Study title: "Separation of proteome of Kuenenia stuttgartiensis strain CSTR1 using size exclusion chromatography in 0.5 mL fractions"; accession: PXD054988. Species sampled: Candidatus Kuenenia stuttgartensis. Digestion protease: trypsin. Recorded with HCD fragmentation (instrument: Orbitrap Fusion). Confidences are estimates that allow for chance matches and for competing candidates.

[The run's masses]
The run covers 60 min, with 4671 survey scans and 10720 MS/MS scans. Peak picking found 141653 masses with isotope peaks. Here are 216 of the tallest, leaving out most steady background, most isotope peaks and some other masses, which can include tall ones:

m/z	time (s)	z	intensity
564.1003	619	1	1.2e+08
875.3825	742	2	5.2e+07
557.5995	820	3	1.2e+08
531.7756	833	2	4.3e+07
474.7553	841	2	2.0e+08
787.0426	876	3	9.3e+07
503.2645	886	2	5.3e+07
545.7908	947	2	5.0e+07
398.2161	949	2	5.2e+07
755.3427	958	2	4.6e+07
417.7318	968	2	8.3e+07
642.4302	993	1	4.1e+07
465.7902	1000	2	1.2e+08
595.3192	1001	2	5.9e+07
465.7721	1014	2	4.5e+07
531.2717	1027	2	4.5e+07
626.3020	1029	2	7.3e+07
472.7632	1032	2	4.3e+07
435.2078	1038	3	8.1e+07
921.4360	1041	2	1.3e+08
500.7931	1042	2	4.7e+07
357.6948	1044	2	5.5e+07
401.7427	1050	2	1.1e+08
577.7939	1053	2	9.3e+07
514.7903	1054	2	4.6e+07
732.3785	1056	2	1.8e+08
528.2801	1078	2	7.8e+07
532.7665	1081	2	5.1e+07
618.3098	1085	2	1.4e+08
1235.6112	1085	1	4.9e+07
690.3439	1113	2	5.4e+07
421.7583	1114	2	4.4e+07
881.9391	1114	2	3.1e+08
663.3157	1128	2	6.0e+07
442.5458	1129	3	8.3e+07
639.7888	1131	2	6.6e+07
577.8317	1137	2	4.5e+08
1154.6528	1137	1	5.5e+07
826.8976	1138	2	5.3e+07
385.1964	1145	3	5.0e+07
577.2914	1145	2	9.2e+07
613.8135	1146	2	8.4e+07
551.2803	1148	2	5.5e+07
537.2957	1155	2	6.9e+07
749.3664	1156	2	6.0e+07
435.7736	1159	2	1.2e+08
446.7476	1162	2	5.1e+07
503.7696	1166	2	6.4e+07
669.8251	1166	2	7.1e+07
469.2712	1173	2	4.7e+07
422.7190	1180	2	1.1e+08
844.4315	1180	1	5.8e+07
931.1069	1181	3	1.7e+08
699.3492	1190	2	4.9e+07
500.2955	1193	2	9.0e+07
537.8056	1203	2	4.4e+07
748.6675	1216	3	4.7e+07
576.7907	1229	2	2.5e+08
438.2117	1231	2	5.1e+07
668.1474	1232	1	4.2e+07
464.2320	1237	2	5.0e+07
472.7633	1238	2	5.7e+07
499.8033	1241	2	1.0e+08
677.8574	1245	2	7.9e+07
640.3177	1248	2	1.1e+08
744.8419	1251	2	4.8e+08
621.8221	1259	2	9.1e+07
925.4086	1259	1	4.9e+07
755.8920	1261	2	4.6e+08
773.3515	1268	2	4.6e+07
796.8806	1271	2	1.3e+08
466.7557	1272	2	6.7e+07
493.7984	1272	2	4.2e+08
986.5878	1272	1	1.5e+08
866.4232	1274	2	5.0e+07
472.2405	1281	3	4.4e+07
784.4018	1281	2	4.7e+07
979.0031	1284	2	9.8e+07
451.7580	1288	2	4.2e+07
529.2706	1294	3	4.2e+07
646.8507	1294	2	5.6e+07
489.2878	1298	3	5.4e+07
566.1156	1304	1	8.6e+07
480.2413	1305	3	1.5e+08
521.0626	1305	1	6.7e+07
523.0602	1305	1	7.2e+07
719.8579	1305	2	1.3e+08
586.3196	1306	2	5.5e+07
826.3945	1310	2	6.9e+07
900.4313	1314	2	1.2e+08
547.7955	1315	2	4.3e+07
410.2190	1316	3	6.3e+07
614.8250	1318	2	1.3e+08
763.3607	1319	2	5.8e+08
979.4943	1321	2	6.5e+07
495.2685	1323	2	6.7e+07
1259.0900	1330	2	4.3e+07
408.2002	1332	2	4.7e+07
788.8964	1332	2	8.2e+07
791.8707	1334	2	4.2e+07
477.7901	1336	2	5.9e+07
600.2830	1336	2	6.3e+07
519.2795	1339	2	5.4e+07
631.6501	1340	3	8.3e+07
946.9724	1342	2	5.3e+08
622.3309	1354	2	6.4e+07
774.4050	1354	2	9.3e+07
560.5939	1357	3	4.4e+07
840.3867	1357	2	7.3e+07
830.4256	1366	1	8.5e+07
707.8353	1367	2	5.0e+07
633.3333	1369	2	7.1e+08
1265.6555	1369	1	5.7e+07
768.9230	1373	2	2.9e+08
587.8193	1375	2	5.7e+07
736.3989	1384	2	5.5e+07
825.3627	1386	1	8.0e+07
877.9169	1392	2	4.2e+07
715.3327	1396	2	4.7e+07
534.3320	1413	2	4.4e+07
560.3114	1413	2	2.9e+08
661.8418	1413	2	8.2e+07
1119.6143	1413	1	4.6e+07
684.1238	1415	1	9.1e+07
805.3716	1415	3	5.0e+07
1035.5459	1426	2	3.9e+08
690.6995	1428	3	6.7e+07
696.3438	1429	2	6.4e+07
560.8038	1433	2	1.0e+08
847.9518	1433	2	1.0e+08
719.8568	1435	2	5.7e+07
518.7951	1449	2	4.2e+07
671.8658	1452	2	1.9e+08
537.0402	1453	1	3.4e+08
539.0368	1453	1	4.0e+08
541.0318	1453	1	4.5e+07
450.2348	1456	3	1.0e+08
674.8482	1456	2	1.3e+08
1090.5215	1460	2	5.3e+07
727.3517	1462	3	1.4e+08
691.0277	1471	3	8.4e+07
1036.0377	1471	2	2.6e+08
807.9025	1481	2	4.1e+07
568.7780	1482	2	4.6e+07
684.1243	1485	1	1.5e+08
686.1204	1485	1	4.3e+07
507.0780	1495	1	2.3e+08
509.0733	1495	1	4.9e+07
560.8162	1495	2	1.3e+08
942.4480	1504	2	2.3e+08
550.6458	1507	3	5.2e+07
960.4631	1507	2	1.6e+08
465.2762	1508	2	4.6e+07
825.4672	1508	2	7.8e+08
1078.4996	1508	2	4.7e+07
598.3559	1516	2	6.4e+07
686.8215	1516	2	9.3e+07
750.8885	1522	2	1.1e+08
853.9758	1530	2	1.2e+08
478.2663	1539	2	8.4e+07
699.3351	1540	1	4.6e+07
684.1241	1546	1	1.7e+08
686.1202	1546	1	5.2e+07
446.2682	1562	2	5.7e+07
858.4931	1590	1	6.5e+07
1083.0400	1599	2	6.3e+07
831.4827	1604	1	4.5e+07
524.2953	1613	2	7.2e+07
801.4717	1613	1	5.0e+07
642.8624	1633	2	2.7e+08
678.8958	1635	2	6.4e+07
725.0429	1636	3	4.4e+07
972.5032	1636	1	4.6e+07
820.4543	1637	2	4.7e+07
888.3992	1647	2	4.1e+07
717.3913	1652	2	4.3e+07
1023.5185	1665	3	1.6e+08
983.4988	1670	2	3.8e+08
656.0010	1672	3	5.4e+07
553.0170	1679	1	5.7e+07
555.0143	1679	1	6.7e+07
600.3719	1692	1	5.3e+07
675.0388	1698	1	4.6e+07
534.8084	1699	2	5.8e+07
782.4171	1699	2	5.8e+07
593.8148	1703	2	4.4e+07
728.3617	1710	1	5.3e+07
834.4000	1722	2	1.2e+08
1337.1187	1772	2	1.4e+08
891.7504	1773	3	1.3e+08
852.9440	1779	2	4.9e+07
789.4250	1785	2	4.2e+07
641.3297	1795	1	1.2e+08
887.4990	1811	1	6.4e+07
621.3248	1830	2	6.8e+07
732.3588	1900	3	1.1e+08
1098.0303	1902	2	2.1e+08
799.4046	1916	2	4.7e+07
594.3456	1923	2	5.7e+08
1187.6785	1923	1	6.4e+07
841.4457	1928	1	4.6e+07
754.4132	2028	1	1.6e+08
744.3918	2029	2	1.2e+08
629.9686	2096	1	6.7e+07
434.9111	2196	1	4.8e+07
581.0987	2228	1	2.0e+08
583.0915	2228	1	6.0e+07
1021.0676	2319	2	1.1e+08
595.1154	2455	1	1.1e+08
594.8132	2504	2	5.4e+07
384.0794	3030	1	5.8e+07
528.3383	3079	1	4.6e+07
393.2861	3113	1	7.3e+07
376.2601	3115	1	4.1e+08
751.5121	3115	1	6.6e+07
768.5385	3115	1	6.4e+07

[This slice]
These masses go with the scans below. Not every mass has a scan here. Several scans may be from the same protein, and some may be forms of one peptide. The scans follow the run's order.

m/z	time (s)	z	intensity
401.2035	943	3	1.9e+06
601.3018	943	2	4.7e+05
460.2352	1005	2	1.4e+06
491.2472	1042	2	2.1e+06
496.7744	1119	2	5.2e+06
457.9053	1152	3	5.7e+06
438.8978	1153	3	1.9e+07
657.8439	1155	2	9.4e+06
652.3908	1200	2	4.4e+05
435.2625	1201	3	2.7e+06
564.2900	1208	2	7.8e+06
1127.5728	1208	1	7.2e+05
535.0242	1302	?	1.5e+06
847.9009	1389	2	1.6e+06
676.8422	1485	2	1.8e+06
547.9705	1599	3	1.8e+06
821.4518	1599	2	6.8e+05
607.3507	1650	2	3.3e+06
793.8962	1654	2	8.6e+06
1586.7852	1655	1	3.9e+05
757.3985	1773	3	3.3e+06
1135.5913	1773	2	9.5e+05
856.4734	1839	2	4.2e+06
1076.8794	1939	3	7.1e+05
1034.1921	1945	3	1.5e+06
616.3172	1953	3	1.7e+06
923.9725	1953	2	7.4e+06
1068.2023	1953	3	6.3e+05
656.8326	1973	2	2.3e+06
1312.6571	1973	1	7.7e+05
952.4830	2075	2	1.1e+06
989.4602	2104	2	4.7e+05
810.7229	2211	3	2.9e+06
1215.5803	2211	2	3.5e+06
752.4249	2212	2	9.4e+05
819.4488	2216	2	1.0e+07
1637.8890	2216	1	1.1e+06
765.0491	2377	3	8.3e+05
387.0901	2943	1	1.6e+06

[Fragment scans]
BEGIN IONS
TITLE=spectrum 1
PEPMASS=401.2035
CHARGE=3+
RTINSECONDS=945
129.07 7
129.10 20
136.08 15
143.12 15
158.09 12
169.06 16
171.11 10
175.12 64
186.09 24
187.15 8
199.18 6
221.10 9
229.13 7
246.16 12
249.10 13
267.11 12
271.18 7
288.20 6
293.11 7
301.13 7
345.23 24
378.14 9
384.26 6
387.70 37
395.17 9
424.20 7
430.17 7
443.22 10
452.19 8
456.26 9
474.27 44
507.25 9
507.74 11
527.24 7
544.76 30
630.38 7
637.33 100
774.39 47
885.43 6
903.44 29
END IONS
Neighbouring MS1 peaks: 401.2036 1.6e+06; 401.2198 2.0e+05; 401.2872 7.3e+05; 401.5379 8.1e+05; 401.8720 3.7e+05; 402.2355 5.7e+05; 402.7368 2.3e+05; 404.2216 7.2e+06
Candidates, best first:
- LGQEHYEVAR	99%
Assignments: 175.12 (y1); 246.16 (y2); 345.23 (y3); 474.27 (y4); 637.33 (y5); 774.39 (y6); 387.70 (y6^2+); 903.44 (y7); 544.76 (y9^2+); 171.11 (b2); 158.09 (y1-NH3); 229.13 (y2-NH3); 456.26 (y4-H2O); 885.43 (y7-H2O); 443.22 (y7-H2O^2+); 507.25 (y8-H2O^2+); 507.74 (y8-NH3^2+); 143.12 (a2); 271.18 (a3); 186.09 (internal-GQ); 249.10 (internal-EH-H2O); 267.11 (internal-EH); 293.11 (internal-YE); 301.13 (internal-HY); 395.17 (internal-QEH); 430.17 (internal-EHY); 452.19 (internal-GQEH); 136.08 (Y immonium)

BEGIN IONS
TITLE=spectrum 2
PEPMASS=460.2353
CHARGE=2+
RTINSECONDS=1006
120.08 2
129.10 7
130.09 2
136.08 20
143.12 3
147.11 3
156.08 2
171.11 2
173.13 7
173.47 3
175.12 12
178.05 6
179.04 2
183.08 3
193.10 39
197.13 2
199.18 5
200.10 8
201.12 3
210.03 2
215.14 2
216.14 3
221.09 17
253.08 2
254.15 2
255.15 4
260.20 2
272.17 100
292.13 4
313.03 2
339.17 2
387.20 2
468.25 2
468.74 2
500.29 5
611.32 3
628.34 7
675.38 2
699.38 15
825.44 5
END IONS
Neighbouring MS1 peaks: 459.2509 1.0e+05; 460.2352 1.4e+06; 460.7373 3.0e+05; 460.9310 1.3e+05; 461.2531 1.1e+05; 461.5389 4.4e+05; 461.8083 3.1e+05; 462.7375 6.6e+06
Candidates, best first:
- GYAQIDPR	99%
Assignments: 175.12 (y1); 272.17 (y2); 387.20 (y3); 500.29 (y4); 628.34 (y5); 699.38 (y6); 221.09 (b2); 292.13 (b3); 255.15 (y2-NH3); 611.32 (y5-NH3); 193.10 (a2); 200.10 (internal-AQ); 136.08 (Y immonium)

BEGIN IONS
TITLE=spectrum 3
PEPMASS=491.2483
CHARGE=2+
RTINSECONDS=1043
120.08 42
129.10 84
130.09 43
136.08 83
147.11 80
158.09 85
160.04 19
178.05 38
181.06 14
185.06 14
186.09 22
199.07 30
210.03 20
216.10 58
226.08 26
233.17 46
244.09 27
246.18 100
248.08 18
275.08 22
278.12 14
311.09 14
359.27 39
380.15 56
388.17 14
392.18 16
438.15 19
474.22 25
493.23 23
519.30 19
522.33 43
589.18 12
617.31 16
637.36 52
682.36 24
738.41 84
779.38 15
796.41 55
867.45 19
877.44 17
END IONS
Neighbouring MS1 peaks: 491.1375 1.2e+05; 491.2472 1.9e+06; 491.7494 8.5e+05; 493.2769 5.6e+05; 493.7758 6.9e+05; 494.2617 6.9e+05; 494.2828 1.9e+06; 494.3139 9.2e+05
Candidates, best first:
- NETDYIVK	99%
Assignments: 147.11 (y1); 246.18 (y2); 359.27 (y3); 522.33 (y4); 637.36 (y5); 738.41 (y6); 867.45 (y7); 244.09 (b2); 129.10 (y1-H2O); 130.09 (y1-NH3); 226.08 (b2-H2O); 216.10 (a2); 380.15 (internal-TDY); 392.18 (internal-DYI); 493.23 (internal-TDYI); 136.08 (Y immonium)

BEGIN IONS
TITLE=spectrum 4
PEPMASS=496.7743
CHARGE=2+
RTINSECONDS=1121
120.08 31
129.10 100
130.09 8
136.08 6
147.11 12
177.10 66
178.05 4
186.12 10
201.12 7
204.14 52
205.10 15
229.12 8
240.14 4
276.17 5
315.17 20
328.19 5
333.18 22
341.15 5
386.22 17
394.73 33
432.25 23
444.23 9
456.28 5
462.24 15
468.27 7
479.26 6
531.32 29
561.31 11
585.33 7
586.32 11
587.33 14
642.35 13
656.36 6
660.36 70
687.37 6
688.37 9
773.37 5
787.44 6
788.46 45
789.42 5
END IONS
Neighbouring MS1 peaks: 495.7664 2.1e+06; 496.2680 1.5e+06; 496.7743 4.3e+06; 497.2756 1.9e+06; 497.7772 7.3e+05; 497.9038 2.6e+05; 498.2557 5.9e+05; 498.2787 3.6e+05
Candidates, best first:
- GFKEVVEGK	99%
Assignments: 147.11 (y1); 204.14 (y2); 333.18 (y3); 432.25 (y4); 531.32 (y5); 660.36 (y6); 788.46 (y7); 394.73 (y7^2+); 468.27 (y8^2+); 205.10 (b2); 462.24 (b4); 561.31 (b5); 789.42 (b7); 129.10 (y1-H2O); 130.09 (y1-NH3); 186.12 (y2-H2O); 315.17 (y3-H2O); 642.35 (y6-H2O); 386.22 (y7-NH3^2+); 444.23 (b4-H2O); 177.10 (a2); 201.12 (internal-EV-CO); 229.12 (internal-EV); 276.17 (internal-FK); 328.19 (internal-EVV); 456.28 (internal-KEVV); 120.08 (F immonium)

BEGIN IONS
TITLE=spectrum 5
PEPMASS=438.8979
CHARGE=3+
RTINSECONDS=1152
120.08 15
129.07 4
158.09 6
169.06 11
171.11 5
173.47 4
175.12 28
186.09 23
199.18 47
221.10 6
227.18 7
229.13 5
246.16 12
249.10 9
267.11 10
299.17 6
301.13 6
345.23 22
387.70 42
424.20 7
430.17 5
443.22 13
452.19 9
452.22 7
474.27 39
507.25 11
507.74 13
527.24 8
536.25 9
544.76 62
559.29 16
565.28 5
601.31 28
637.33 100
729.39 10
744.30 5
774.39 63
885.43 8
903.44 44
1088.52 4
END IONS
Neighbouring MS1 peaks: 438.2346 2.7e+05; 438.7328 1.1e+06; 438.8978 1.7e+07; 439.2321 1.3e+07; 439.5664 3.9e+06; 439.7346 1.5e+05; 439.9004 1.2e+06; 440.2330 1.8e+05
Against scan 1, this peptide measures about 113.08 Da heavier. The peaks in common include that scan's y2, y3, y4, y5, y6, y6^2+, y7 and y9^2+.
Candidates, best first:
- ILGQEHYEVAR	99%
Assignments: 175.12 (y1); 246.16 (y2); 345.23 (y3); 474.27 (y4); 637.33 (y5); 774.39 (y6); 387.70 (y6^2+); 903.44 (y7); 452.22 (y7^2+); 1088.52 (y9); 544.76 (y9^2+); 601.31 (y10^2+); 227.18 (b2); 158.09 (y1-NH3); 229.13 (y2-NH3); 885.43 (y7-H2O); 443.22 (y7-H2O^2+); 507.25 (y8-H2O^2+); 507.74 (y8-NH3^2+); 536.25 (y9-NH3^2+); 199.18 (a2); 171.11 (internal-LG); 186.09 (internal-GQ); 249.10 (internal-EH-H2O); 267.11 (internal-EH); 299.17 (internal-LGQ); 301.13 (internal-HY); 430.17 (internal-EHY); 452.19 (internal-GQEH)

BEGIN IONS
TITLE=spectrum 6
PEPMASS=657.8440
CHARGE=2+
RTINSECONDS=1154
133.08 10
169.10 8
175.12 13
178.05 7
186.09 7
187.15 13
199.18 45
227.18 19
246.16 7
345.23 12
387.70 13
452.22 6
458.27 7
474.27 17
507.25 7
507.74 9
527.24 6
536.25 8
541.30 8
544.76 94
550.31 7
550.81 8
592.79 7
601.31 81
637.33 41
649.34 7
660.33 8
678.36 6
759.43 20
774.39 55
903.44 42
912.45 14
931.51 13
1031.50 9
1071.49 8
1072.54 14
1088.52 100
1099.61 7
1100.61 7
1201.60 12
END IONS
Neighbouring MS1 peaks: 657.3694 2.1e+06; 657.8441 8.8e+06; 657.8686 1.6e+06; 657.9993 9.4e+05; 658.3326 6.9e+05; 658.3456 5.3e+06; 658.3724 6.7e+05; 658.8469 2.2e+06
Same neutral mass as scan 5, at another charge and at about the same time. Recurring here: that scan's y5, y6, y6^2+, y7, y7^2+, y9, y9^2+ and y10^2+.
Candidates, best first:
- ILGQEHYEVAR	99%
Assignments: 175.12 (y1); 246.16 (y2); 345.23 (y3); 474.27 (y4); 637.33 (y5); 774.39 (y6); 387.70 (y6^2+); 903.44 (y7); 452.22 (y7^2+); 1031.50 (y8); 1088.52 (y9); 544.76 (y9^2+); 1201.60 (y10); 601.31 (y10^2+); 227.18 (b2); 541.30 (b5); 678.36 (b6); 507.25 (y8-H2O^2+); 507.74 (y8-NH3^2+); 1071.49 (y9-NH3); 536.25 (y9-NH3^2+); 592.79 (y10-NH3^2+); 199.18 (a2); 649.34 (precursor-NH3^2+); 186.09 (internal-GQ)

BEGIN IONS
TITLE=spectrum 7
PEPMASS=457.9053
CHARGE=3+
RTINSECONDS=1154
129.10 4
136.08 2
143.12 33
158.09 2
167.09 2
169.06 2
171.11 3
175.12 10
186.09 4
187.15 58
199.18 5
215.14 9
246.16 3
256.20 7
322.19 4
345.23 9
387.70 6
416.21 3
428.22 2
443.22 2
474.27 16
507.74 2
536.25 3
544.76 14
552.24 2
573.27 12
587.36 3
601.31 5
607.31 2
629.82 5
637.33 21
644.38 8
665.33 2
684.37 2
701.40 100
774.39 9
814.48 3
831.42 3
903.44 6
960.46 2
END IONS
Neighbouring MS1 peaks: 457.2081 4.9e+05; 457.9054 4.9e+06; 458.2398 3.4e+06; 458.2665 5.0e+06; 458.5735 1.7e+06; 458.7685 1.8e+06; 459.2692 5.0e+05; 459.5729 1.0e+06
Against scan 6, this peptide measures about 57.02 Da heavier. Recurring here: that scan's y3, y4, y5, y6, y6^2+, y7, y9^2+ and y10^2+.
Candidates, best first:
- [+57.0215]-ILGQEHYEVAR	70%
- ILGQEH[+57.0215]YEVAR	5%
Assignments for the first candidate: 175.12 (y1); 246.16 (y2); 345.23 (y3); 474.27 (y4); 637.33 (y5); 774.39 (y6); 387.70 (y6^2+); 903.44 (y7); 544.76 (y9^2+); 601.31 (y10^2+); 171.11 (b1); 158.09 (y1-NH3); 443.22 (y7-H2O^2+); 507.74 (y8-NH3^2+); 536.25 (y9-NH3^2+); 143.12 (a1); 256.20 (a2); 428.22 (internal-LGQE); 136.08 (Y immonium)

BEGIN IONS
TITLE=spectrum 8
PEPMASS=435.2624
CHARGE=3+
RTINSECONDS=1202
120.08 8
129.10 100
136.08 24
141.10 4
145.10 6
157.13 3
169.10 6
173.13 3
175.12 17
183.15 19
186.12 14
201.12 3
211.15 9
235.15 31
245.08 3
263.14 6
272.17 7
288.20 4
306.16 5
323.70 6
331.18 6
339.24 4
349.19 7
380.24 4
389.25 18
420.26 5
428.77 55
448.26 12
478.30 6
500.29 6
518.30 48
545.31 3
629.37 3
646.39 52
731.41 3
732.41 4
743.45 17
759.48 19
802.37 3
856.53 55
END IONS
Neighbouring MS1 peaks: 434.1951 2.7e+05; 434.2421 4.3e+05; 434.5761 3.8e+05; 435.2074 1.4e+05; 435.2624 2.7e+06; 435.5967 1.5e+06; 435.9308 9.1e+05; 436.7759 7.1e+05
Candidates, best first:
- GKYVPLKETIR	99%
Assignments: 175.12 (y1); 288.20 (y2); 389.25 (y3); 518.30 (y4); 646.39 (y5); 323.70 (y5^2+); 759.48 (y6); 380.24 (y6^2+); 856.53 (y7); 428.77 (y7^2+); 478.30 (y8^2+); 186.12 (b2); 349.19 (b3); 448.26 (b4); 545.31 (b5); 500.29 (y4-H2O); 629.37 (y5-NH3); 169.10 (b2-NH3); 331.18 (b3-H2O); 420.26 (a4); 183.15 (internal-PL-CO); 211.15 (internal-PL); 235.15 (internal-YV-CO); 263.14 (internal-YV); 339.24 (internal-PLK); 136.08 (Y immonium)

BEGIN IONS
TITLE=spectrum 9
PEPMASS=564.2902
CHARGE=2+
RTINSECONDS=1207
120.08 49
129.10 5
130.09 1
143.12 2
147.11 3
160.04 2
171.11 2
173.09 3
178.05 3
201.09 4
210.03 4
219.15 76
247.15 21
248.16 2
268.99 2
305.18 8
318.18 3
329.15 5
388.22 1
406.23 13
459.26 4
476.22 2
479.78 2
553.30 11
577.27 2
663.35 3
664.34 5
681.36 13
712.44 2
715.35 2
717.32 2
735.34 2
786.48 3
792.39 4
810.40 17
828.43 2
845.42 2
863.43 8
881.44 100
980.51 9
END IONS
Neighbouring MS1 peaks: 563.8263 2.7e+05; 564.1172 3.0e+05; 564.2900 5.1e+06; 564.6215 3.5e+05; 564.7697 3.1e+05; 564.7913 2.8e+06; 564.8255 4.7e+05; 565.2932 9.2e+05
Candidates, best first:
- FVAEQFTGTK	99%
Assignments: 147.11 (y1); 248.16 (y2); 305.18 (y3); 406.23 (y4); 553.30 (y5); 681.36 (y6); 810.40 (y7); 881.44 (y8); 980.51 (y9); 247.15 (b2); 318.18 (b3); 129.10 (y1-H2O); 130.09 (y1-NH3); 388.22 (y4-H2O); 663.35 (y6-H2O); 664.34 (y6-NH3); 792.39 (y7-H2O); 863.43 (y8-H2O); 219.15 (a2); 143.12 (internal-VA-CO); 171.11 (internal-VA); 173.09 (internal-AE-CO); 201.09 (internal-AE); 329.15 (internal-AEQ); 476.22 (internal-AEQF); 120.08 (F immonium)

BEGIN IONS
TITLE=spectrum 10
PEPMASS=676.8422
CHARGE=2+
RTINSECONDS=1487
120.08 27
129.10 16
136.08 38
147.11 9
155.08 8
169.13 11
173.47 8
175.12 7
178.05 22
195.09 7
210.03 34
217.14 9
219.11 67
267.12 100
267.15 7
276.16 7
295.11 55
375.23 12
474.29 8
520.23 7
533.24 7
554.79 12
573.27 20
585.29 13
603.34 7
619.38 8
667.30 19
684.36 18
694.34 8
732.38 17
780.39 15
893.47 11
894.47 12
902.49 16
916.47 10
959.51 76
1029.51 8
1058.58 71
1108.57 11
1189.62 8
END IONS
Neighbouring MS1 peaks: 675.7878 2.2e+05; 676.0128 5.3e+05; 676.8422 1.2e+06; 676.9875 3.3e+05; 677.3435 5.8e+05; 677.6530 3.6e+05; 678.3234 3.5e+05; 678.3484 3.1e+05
Candidates, best first:
- YMVGGIEEVVEK	99%
Assignments: 147.11 (y1); 276.16 (y2); 375.23 (y3); 474.29 (y4); 603.34 (y5); 732.38 (y6); 902.49 (y8); 959.51 (y9); 1058.58 (y10); 1189.62 (y11); 295.11 (b2); 129.10 (y1-H2O); 267.12 (a2); 136.08 (Y immonium)

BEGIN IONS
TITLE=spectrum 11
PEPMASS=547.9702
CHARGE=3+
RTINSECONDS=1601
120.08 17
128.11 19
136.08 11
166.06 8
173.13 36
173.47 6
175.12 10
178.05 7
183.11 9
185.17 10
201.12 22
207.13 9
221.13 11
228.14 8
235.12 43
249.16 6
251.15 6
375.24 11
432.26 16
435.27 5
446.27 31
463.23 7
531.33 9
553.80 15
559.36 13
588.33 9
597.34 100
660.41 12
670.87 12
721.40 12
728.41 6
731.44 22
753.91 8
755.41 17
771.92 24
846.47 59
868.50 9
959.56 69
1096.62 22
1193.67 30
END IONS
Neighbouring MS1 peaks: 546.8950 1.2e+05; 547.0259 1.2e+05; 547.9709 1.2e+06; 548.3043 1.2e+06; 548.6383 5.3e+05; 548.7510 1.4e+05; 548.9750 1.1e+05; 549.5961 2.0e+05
Candidates, best first:
- VTTFPHLDATIALSR	99%
Assignments: 175.12 (y1); 375.24 (y3); 446.27 (y4); 559.36 (y5); 660.41 (y6); 731.44 (y7); 846.47 (y8); 959.56 (y9); 1096.62 (y10); 1193.67 (y11); 597.34 (y11^2+); 670.87 (y12^2+); 721.40 (y13^2+); 771.92 (y14^2+); 201.12 (b2); 588.33 (y11-H2O^2+); 183.11 (b2-H2O); 173.13 (a2); 207.13 (internal-PH-CO); 235.12 (internal-PH); 251.15 (internal-HL); 463.23 (internal-PHLD); 120.08 (F immonium)

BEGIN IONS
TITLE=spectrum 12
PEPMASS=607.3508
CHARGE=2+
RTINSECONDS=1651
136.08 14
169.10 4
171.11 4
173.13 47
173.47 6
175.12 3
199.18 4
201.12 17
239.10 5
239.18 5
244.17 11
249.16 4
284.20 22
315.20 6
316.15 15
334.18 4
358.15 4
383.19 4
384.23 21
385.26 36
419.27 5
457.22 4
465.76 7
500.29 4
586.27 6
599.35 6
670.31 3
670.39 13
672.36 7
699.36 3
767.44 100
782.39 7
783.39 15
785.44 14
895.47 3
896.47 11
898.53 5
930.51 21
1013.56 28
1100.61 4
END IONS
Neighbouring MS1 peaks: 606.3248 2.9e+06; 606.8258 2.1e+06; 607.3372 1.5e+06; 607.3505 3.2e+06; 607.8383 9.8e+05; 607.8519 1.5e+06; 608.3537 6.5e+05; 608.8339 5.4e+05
Candidates, best first:
- LGIYPAVDPLR	99%
Assignments: 175.12 (y1); 385.26 (y3); 500.29 (y4); 599.35 (y5); 670.39 (y6); 767.44 (y7); 384.23 (y7^2+); 930.51 (y8); 465.76 (y8^2+); 1100.61 (y10); 171.11 (b2); 284.20 (b3); 169.10 (internal-PA); 334.18 (internal-GIY); 383.19 (internal-PAVD); 136.08 (Y immonium)

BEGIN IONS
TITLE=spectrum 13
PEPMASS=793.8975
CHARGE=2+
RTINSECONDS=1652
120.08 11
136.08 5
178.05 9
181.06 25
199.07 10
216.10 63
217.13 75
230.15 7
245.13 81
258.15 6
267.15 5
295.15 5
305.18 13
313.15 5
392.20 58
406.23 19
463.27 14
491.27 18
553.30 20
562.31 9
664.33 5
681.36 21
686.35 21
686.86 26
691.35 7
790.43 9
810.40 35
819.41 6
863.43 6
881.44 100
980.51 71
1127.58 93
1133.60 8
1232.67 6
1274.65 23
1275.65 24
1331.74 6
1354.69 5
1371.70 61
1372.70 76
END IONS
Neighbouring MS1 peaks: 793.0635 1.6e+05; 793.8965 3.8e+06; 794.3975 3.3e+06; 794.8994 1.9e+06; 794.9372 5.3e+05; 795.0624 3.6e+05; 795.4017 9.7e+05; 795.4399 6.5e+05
Against scan 9, the neutral mass is about 459.21 Da heavier. Shared peaks include that scan's y3, y4, y5, y6, y7, y8 and y9.
Candidates, best first:
- SQPFFVAEQFTGTK	99%
Assignments: 305.18 (y3); 406.23 (y4); 553.30 (y5); 681.36 (y6); 810.40 (y7); 881.44 (y8); 980.51 (y9); 1127.58 (y10); 1274.65 (y11); 1371.70 (y12); 686.35 (y12^2+); 216.10 (b2); 313.15 (b3); 230.15 (y2-H2O); 664.33 (y6-NH3); 863.43 (y8-H2O); 199.07 (b2-NH3); 217.13 (internal-PF-CO); 245.13 (internal-PF); 267.15 (internal-FF-CO); 295.15 (internal-FF); 392.20 (internal-PFF); 491.27 (internal-PFFV); 562.31 (internal-PFFVA); 691.35 (internal-PFFVAE); 120.08 (F immonium); 686.86 (y12^2+ 13C); 1275.65 (y11 13C); 1372.70 (y12 13C)

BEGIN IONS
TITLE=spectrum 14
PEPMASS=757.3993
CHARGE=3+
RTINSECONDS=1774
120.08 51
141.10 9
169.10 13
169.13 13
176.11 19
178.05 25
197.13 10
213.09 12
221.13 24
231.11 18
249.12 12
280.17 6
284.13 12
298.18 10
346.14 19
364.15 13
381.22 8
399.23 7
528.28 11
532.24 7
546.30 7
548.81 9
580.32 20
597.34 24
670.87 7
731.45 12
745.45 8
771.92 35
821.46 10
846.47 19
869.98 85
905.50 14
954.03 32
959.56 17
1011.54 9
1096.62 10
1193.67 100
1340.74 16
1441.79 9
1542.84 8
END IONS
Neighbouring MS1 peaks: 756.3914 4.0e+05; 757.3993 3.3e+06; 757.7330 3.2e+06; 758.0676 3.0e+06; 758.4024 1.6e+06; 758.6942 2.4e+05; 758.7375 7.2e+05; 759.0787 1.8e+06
Against scan 11, this peptide measures about 628.29 Da heavier. Recurring here: that scan's y7, y8, y9, y10, y11, y11^2+, y12^2+ and y14^2+.
Candidates, best first:
- FTDPAPVTTFPHLDATIALSR	99%
Assignments: 731.45 (y7); 846.47 (y8); 959.56 (y9); 1096.62 (y10); 548.81 (y10^2+); 1193.67 (y11); 597.34 (y11^2+); 1340.74 (y12); 670.87 (y12^2+); 1441.79 (y13); 1542.84 (y14); 771.92 (y14^2+); 821.46 (y15^2+); 869.98 (y16^2+); 905.50 (y17^2+); 954.03 (y18^2+); 1011.54 (y19^2+); 249.12 (b2); 364.15 (b3); 532.24 (b5); 231.11 (b2-H2O); 346.14 (b3-H2O); 221.13 (a2); 141.10 (internal-PA-CO); 169.10 (internal-PA); 169.13 (internal-PV-CO); 197.13 (internal-PV); 213.09 (internal-DP); 280.17 (internal-PVT-H2O); 284.13 (internal-DPA); 298.18 (internal-PVT); 399.23 (internal-PVTT); 546.30 (internal-PVTTF); 120.08 (F immonium)

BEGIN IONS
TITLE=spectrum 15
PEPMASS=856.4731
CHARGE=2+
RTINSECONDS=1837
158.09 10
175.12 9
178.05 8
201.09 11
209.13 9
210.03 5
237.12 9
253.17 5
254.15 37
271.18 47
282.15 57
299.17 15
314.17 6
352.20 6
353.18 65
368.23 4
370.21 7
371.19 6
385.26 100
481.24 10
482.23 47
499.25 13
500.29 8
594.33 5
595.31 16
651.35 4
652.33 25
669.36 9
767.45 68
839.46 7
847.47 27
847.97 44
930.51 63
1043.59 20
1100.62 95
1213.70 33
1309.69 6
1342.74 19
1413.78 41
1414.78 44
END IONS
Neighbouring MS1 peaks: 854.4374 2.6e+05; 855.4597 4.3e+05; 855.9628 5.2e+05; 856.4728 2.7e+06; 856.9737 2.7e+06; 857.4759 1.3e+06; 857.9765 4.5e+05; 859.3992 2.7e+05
Candidates, best first: no confident match

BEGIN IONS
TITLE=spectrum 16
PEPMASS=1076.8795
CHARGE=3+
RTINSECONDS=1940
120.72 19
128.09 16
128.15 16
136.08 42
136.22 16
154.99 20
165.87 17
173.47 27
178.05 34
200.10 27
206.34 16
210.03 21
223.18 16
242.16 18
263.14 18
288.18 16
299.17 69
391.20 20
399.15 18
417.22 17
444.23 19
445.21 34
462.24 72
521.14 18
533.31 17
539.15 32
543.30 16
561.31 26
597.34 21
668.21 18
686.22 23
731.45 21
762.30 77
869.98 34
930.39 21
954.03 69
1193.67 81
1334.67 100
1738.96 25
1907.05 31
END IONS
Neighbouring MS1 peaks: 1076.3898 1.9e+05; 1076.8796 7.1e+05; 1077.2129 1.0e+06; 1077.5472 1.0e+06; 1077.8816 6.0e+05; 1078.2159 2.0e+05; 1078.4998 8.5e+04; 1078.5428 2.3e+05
Against scan 14, this peptide measures about 958.44 Da heavier. The peaks in common include that scan's y7, y11, y11^2+, y16^2+ and y18^2+.
Candidates, best first:
- QAVYVPADDFTDPAPVTTFPHLDATIALSR	90%
Assignments: 731.45 (y7); 1193.67 (y11); 597.34 (y11^2+); 1738.96 (y16); 869.98 (y16^2+); 1907.05 (y18); 954.03 (y18^2+); 1334.67 (y25^2+); 200.10 (b2); 299.17 (b3); 462.24 (b4); 561.31 (b5); 444.23 (b4-H2O); 445.21 (b4-NH3); 543.30 (b5-H2O); 533.31 (a5); 263.14 (internal-VY); 399.15 (internal-PADD); 136.08 (Y immonium)

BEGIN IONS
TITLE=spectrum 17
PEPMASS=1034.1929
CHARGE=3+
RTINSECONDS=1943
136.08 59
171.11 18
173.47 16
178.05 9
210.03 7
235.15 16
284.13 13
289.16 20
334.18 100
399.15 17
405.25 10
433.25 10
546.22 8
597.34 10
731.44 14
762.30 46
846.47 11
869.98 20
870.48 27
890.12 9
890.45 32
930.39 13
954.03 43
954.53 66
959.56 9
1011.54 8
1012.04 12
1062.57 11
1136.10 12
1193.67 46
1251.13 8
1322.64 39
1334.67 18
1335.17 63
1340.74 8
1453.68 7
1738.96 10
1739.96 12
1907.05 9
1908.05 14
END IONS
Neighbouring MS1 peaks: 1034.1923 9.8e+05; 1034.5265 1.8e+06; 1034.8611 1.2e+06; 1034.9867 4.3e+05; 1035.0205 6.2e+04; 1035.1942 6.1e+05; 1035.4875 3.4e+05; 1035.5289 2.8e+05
Relative to scan 16, this peptide measures about 128.06 Da lighter. Shared peaks include that scan's y7, y11, y11^2+, y16, y16^2+, y18, y18^2+ and y25^2+. Shifted by that mass: that scan's b3 to 171.11 (b2 here), b4 to 334.18 (b3 here), b5 to 433.25 (b4 here).
Candidates, best first:
- AVYVPADDFTDPAPVTTFPHLDATIALSR	90%
Assignments: 731.44 (y7); 846.47 (y8); 959.56 (y9); 1193.67 (y11); 597.34 (y11^2+); 1340.74 (y12); 1738.96 (y16); 869.98 (y16^2+); 1907.05 (y18); 954.03 (y18^2+); 1011.54 (y19^2+); 1334.67 (y25^2+); 171.11 (b2); 334.18 (b3); 433.25 (b4); 405.25 (a4); 284.13 (internal-PAD); 399.15 (internal-PADD); 546.22 (internal-PADDF); 136.08 (Y immonium); 870.48 (y16^2+ 13C); 954.53 (y18^2+ 13C); 1012.04 (y19^2+ 13C); 1739.96 (y16 13C); 1908.05 (y18 13C)

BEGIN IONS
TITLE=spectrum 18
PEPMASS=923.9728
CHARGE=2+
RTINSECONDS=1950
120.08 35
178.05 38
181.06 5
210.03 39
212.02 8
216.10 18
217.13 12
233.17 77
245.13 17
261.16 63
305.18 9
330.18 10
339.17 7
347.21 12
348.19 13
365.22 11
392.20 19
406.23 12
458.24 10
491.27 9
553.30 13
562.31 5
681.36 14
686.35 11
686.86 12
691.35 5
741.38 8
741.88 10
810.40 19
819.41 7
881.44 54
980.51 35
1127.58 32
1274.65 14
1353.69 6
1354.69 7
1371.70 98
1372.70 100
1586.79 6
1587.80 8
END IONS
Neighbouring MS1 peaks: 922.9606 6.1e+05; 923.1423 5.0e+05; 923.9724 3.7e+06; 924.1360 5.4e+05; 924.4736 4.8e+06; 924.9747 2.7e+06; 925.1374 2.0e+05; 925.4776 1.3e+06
Compared with scan 13, this peptide measures about 260.15 Da heavier. The peaks in common include that scan's y6, y7, y8, y9, y10, y11, y12 and y12^2+.
Candidates, best first:
- FLSQPFFVAEQFTGTK	99%
Assignments: 305.18 (y3); 406.23 (y4); 553.30 (y5); 681.36 (y6); 810.40 (y7); 881.44 (y8); 980.51 (y9); 1127.58 (y10); 1274.65 (y11); 1371.70 (y12); 686.35 (y12^2+); 1586.79 (y14); 261.16 (b2); 348.19 (b3); 1353.69 (y12-H2O); 741.38 (y13-H2O^2+); 330.18 (b3-H2O); 458.24 (b4-H2O); 233.17 (a2); 216.10 (internal-SQ); 217.13 (internal-PF-CO); 245.13 (internal-PF); 392.20 (internal-PFF); 491.27 (internal-PFFV); 562.31 (internal-PFFVA); 691.35 (internal-PFFVAE); 120.08 (F immonium); 686.86 (y12^2+ 13C); 741.88 (y13-H2O^2+ 13C); 1354.69 (y12-H2O 13C); 1372.70 (y12 13C); 1587.80 (y14 13C)

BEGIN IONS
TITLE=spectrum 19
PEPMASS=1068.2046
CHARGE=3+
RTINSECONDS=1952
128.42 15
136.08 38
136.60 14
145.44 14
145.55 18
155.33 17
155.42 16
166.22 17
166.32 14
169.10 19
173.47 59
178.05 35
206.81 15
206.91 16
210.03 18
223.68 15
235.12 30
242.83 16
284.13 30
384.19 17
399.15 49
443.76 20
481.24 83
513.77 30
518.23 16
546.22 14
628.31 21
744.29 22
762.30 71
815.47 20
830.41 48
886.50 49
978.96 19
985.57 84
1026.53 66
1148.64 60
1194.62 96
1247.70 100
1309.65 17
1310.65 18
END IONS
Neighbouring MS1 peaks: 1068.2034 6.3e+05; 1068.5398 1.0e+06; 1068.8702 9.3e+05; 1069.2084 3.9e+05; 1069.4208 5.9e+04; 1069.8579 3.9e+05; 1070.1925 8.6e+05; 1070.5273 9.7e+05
Candidates, best first:
- KGSITSLQAVYVPADDFTDPAPVTTFPHLD	90%
Assignments: 384.19 (y3); 481.24 (y4); 628.31 (y5); 830.41 (y7); 1026.53 (y9); 513.77 (y9^2+); 1194.62 (y11); 1309.65 (y12); 815.47 (b8); 886.50 (b9); 443.76 (b9^2+); 985.57 (b10); 1148.64 (b11); 1247.70 (b12); 169.10 (b2-NH3); 235.12 (internal-PH); 284.13 (internal-PAD); 399.15 (internal-PADD); 546.22 (internal-PADDF); 136.08 (Y immonium); 1310.65 (y12 13C)

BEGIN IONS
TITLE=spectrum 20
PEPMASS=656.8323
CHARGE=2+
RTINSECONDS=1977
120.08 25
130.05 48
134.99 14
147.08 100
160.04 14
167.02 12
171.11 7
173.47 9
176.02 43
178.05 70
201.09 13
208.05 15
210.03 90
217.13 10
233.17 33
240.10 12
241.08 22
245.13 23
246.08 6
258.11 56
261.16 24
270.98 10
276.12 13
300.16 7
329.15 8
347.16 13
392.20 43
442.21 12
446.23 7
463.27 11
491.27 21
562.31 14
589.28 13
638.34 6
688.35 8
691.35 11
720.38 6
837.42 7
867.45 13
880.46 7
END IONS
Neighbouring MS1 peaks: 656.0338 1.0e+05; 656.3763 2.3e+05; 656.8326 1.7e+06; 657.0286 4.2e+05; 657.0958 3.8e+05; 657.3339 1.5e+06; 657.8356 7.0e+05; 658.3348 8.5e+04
Relative to scan 18, this peptide measures about 534.28 Da lighter. The peaks in common include scan 18's b2. Moved by the same mass: scan 18's y6 to 147.08 (y1 here), y7 to 276.12 (y2 here), y8 to 347.16 (y3 here), y9 to 446.23 (y4 here), y12 to 837.42 (y7 here).
Candidates, best first:
- FLSQPFFVAEQ	99%
Assignments: 147.08 (y1); 276.12 (y2); 347.16 (y3); 446.23 (y4); 837.42 (y7); 261.16 (b2); 720.38 (b6); 867.45 (b7); 130.05 (y1-NH3); 258.11 (y2-H2O); 329.15 (y3-H2O); 233.17 (a2); 171.11 (internal-VA); 201.09 (internal-AE); 217.13 (internal-PF-CO); 245.13 (internal-PF); 300.16 (internal-VAE); 392.20 (internal-PFF); 491.27 (internal-PFFV); 562.31 (internal-PFFVA); 691.35 (internal-PFFVAE); 120.08 (F immonium)

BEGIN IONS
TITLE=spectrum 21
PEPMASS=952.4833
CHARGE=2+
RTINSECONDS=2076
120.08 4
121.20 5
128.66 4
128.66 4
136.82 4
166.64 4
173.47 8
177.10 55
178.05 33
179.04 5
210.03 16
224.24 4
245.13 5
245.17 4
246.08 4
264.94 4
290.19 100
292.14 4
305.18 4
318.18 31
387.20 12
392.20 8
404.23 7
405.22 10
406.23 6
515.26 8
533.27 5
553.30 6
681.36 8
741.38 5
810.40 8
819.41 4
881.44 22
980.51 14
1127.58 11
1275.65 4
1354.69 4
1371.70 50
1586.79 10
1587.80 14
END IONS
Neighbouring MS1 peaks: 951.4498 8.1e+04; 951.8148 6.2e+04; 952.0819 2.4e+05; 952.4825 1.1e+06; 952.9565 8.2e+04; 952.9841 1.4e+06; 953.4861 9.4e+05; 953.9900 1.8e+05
Against scan 18, this peptide measures about 57.02 Da heavier. The peaks in common include scan 18's y5, y6, y7, y8, y9, y10, y12 and y14. Moved by the same mass: that scan's b2 to 318.18, b3 to 405.22.
Candidates, best first:
- [+57.0215]-FLSQPFFVAEQFTGTK	70%
Assignments: 305.18 (y3); 406.23 (y4); 553.30 (y5); 681.36 (y6); 810.40 (y7); 881.44 (y8); 980.51 (y9); 1127.58 (y10); 1371.70 (y12); 1586.79 (y14); 318.18 (b2); 405.22 (b3); 533.27 (b4); 741.38 (y13-H2O^2+); 387.20 (b3-H2O); 515.26 (b4-H2O); 177.10 (a1); 290.19 (a2); 245.13 (internal-PF); 392.20 (internal-PFF); 120.08 (F immonium); 1587.80 (y14 13C)

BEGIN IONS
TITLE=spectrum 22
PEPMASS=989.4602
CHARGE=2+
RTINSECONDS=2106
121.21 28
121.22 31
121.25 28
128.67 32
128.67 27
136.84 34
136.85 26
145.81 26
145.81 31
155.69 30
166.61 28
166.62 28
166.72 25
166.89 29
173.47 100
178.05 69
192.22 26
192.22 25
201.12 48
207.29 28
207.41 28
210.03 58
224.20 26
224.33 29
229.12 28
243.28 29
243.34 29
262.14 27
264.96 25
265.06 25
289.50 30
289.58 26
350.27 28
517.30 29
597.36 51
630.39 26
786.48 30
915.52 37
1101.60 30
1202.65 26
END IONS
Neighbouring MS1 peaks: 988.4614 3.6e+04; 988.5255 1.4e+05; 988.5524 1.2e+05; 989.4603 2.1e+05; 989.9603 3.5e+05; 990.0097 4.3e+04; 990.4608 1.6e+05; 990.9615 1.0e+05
Candidates, best first:
- DIEEC[+57.0215]ETWEGVIAAIDK	99%
Assignments: 262.14 (y2); 517.30 (y5); 630.39 (y6); 786.48 (y8); 915.52 (y9); 1101.60 (y10); 1202.65 (y11); 229.12 (b2); 201.12 (a2)

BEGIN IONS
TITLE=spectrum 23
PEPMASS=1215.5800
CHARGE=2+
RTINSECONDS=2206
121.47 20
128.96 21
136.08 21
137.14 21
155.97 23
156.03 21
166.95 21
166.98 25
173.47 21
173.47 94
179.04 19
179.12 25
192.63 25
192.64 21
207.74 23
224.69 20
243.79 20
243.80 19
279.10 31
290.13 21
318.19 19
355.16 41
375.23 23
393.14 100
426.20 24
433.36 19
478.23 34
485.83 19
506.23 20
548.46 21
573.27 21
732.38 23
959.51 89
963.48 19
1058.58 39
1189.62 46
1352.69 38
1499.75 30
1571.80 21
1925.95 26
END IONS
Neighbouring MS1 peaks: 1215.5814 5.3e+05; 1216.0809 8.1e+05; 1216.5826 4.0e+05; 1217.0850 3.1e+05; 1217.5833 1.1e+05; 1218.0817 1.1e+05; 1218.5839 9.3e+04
Relative to scan 10, the neutral mass is about 1077.48 Da heavier. Shared peaks include scan 10's y3, y6, y9, y10 and y11.
Candidates, best first:
- YDNLPEQAFYMVGGIEEVVEK	99%
Assignments: 375.23 (y3); 732.38 (y6); 959.51 (y9); 1058.58 (y10); 1189.62 (y11); 1352.69 (y12); 1499.75 (y13); 279.10 (b2); 393.14 (b3); 506.23 (b4); 478.23 (a4); 355.16 (internal-PEQ); 426.20 (internal-PEQA); 573.27 (internal-PEQAF); 136.08 (Y immonium)

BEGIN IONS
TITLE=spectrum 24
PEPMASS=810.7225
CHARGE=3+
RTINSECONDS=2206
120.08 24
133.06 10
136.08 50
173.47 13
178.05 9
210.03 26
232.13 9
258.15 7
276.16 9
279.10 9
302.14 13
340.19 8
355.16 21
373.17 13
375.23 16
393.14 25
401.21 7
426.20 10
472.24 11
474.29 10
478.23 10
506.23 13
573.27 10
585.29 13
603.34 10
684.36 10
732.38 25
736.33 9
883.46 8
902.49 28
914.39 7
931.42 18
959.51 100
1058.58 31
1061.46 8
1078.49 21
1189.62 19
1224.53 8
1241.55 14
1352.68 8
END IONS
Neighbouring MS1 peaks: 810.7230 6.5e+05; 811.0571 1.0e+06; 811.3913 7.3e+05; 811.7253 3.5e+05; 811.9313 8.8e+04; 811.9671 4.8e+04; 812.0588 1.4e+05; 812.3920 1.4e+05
The same neutral mass as scan 23, at another charge and at about the same time. The peaks in common include that scan's b3, b4, y3, y6, y9, y10, y11 and y12.
Candidates, best first:
- YDNLPEQAFYMVGGIEEVVEK	99%
Assignments: 276.16 (y2); 375.23 (y3); 474.29 (y4); 603.34 (y5); 732.38 (y6); 902.49 (y8); 959.51 (y9); 1058.58 (y10); 1189.62 (y11); 1352.68 (y12); 279.10 (b2); 393.14 (b3); 506.23 (b4); 931.42 (b8); 1078.49 (b9); 1241.55 (b10); 258.15 (y2-H2O); 914.39 (b8-NH3); 1061.46 (b9-NH3); 1224.53 (b10-NH3); 478.23 (a4); 340.19 (internal-LPE); 355.16 (internal-PEQ); 426.20 (internal-PEQA); 573.27 (internal-PEQAF); 736.33 (internal-PEQAFY); 120.08 (F immonium); 136.08 (Y immonium)

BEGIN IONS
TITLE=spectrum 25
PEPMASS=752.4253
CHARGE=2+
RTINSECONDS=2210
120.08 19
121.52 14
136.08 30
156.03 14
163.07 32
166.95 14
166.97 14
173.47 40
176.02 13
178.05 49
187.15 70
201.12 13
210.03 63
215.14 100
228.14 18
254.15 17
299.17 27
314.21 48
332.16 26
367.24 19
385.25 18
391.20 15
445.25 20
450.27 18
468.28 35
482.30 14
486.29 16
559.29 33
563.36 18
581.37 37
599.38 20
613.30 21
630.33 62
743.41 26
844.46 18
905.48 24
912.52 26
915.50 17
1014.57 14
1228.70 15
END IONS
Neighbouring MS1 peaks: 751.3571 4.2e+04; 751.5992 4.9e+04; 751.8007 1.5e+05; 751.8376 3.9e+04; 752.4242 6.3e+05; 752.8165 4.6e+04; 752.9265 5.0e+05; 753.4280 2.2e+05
Candidates, best first:
- TLVATLPAYLNALSG	99%
Assignments: 163.07 (y2); 905.48 (y9); 215.14 (b2); 314.21 (b3); 385.25 (b4); 486.29 (b5); 599.38 (b6); 1228.70 (b12); 367.24 (b4-H2O); 468.28 (b5-H2O); 581.37 (b6-H2O); 912.52 (b9-H2O); 187.15 (a2); 201.12 (internal-LS); 228.14 (internal-LN); 299.17 (internal-LNA); 332.16 (internal-PAY); 391.20 (internal-YLN); 445.25 (internal-LPAY); 559.29 (internal-PAYLN); 630.33 (internal-PAYLNA); 136.08 (Y immonium)

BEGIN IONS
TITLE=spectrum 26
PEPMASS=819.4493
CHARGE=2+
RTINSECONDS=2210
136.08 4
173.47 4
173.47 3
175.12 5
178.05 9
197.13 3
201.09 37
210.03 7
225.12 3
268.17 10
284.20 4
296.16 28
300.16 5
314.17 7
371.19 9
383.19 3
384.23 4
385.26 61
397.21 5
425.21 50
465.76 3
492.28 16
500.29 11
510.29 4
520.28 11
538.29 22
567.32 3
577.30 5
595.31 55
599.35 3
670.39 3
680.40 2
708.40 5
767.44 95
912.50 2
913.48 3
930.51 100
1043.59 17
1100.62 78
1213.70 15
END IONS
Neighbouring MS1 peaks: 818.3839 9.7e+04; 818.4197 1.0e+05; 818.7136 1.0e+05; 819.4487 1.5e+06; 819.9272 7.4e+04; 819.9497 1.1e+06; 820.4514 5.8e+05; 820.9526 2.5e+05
Against scan 12, the neutral mass is about 424.20 Da heavier. The peaks in common include that scan's y4, y5, y6, y7, y7^2+, y8, y8^2+ and y10. Shifted by that mass: that scan's b2 to 595.31 (b6 here), b3 to 708.40 (b7 here).
Candidates, best first:
- [-17.0265]-QIAELGIYPAVDPLR	99%
Assignments: 175.12 (y1); 385.26 (y3); 500.29 (y4); 599.35 (y5); 670.39 (y6); 767.44 (y7); 384.23 (y7^2+); 930.51 (y8); 465.76 (y8^2+); 1043.59 (y9); 1100.62 (y10); 1213.70 (y11); 225.12 (b2); 296.16 (b3); 425.21 (b4); 538.29 (b5); 595.31 (b6); 708.40 (b7); 912.50 (y8-H2O); 913.48 (y8-NH3); 520.28 (b5-H2O); 577.30 (b6-H2O); 197.13 (a2); 268.17 (a3); 397.21 (a4); 510.29 (a5); 567.32 (a6); 680.40 (a7); 201.09 (internal-AE); 284.20 (internal-LGI); 300.16 (internal-ELG); 314.17 (internal-IAE); 371.19 (internal-AELG); 383.19 (internal-PAVD); 136.08 (Y immonium)

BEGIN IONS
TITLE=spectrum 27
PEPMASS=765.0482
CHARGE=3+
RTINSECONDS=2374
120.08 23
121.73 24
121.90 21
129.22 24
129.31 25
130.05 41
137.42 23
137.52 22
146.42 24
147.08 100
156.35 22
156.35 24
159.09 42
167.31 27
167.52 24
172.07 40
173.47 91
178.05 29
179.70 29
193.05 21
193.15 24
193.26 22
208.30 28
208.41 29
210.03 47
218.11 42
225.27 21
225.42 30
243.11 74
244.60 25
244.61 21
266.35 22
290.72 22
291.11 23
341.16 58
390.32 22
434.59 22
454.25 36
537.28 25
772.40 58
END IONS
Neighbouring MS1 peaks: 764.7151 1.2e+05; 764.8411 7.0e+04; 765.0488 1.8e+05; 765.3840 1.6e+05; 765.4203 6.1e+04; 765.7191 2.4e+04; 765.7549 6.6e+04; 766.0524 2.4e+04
Candidates, best first: no peptide assigned

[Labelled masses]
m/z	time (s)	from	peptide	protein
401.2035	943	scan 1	LGQEHYEVAR	atpD
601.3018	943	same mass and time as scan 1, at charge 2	LGQEHYEVAR	atpD
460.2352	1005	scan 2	GYAQIDPR	secA
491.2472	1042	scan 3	NETDYIVK	secA
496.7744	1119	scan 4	GFKEVVEGK	atpD
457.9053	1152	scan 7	[+57.0215]-ILGQEHYEVAR (uncertain)	atpD, if the peptide is right
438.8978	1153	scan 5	ILGQEHYEVAR	atpD
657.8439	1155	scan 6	ILGQEHYEVAR	atpD
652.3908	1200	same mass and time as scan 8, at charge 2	GKYVPLKETIR	atpD
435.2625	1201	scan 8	GKYVPLKETIR	atpD
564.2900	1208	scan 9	FVAEQFTGTK	atpD
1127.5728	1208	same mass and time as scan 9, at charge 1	FVAEQFTGTK	atpD
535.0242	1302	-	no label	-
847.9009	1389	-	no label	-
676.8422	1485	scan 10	YMVGGIEEVVEK	atpD
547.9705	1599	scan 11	VTTFPHLDATIALSR	atpD
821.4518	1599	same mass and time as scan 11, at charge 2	VTTFPHLDATIALSR	atpD
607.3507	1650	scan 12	LGIYPAVDPLR	atpD
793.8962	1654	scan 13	SQPFFVAEQFTGTK	atpD
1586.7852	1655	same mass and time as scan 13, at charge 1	SQPFFVAEQFTGTK	atpD
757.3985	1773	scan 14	FTDPAPVTTFPHLDATIALSR	atpD
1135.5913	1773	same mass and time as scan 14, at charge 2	FTDPAPVTTFPHLDATIALSR	atpD
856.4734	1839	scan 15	no label	-
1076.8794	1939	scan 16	QAVYVPADDFTDPAPVTTFPHLDATIALSR	atpD
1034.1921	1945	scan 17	AVYVPADDFTDPAPVTTFPHLDATIALSR	atpD
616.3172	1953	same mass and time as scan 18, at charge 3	FLSQPFFVAEQFTGTK	atpD
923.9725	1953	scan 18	FLSQPFFVAEQFTGTK	atpD
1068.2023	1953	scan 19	KGSITSLQAVYVPADDFTDPAPVTTFPHLD	atpD
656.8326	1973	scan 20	FLSQPFFVAEQ	atpD
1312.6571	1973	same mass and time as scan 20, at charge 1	FLSQPFFVAEQ	atpD
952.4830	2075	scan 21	[+57.0215]-FLSQPFFVAEQFTGTK (uncertain)	atpD, if the peptide is right
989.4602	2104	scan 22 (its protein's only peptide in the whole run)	DIEEC[+57.0215]ETWEGVIAAIDK	Topoisomerase IV subunit A (A0A6G7GSY1) (rests on one peptide)
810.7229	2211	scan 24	YDNLPEQAFYMVGGIEEVVEK	atpD
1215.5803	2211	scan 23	YDNLPEQAFYMVGGIEEVVEK	atpD
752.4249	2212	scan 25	TLVATLPAYLNALSG	secA
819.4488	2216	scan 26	[-17.0265]-QIAELGIYPAVDPLR	atpD
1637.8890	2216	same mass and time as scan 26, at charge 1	[-17.0265]-QIAELGIYPAVDPLR	atpD
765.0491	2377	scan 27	no label	-
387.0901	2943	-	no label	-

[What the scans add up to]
- Scans 1, 4, 5, 6, 8, 9, 10, 11, 12, 13, 14, 16, 17, 18, 19, 20, 23, 24 and 26: 17 peptides of ATP synthase subunit beta (atpD, Q1Q3H0, Kuenenia stuttgartiensis). These scans cover residues 297-348, 358-368 and 409-465 of its 471 residues. Scans 7 and 21 may belong here too.
- Scans 2, 3 and 25: 3 peptides of Protein translocase subunit SecA (secA, Q1PUK6, Kuenenia stuttgartiensis). These scans cover residues 115-129, 312-319 and 760-767 of its 880 residues.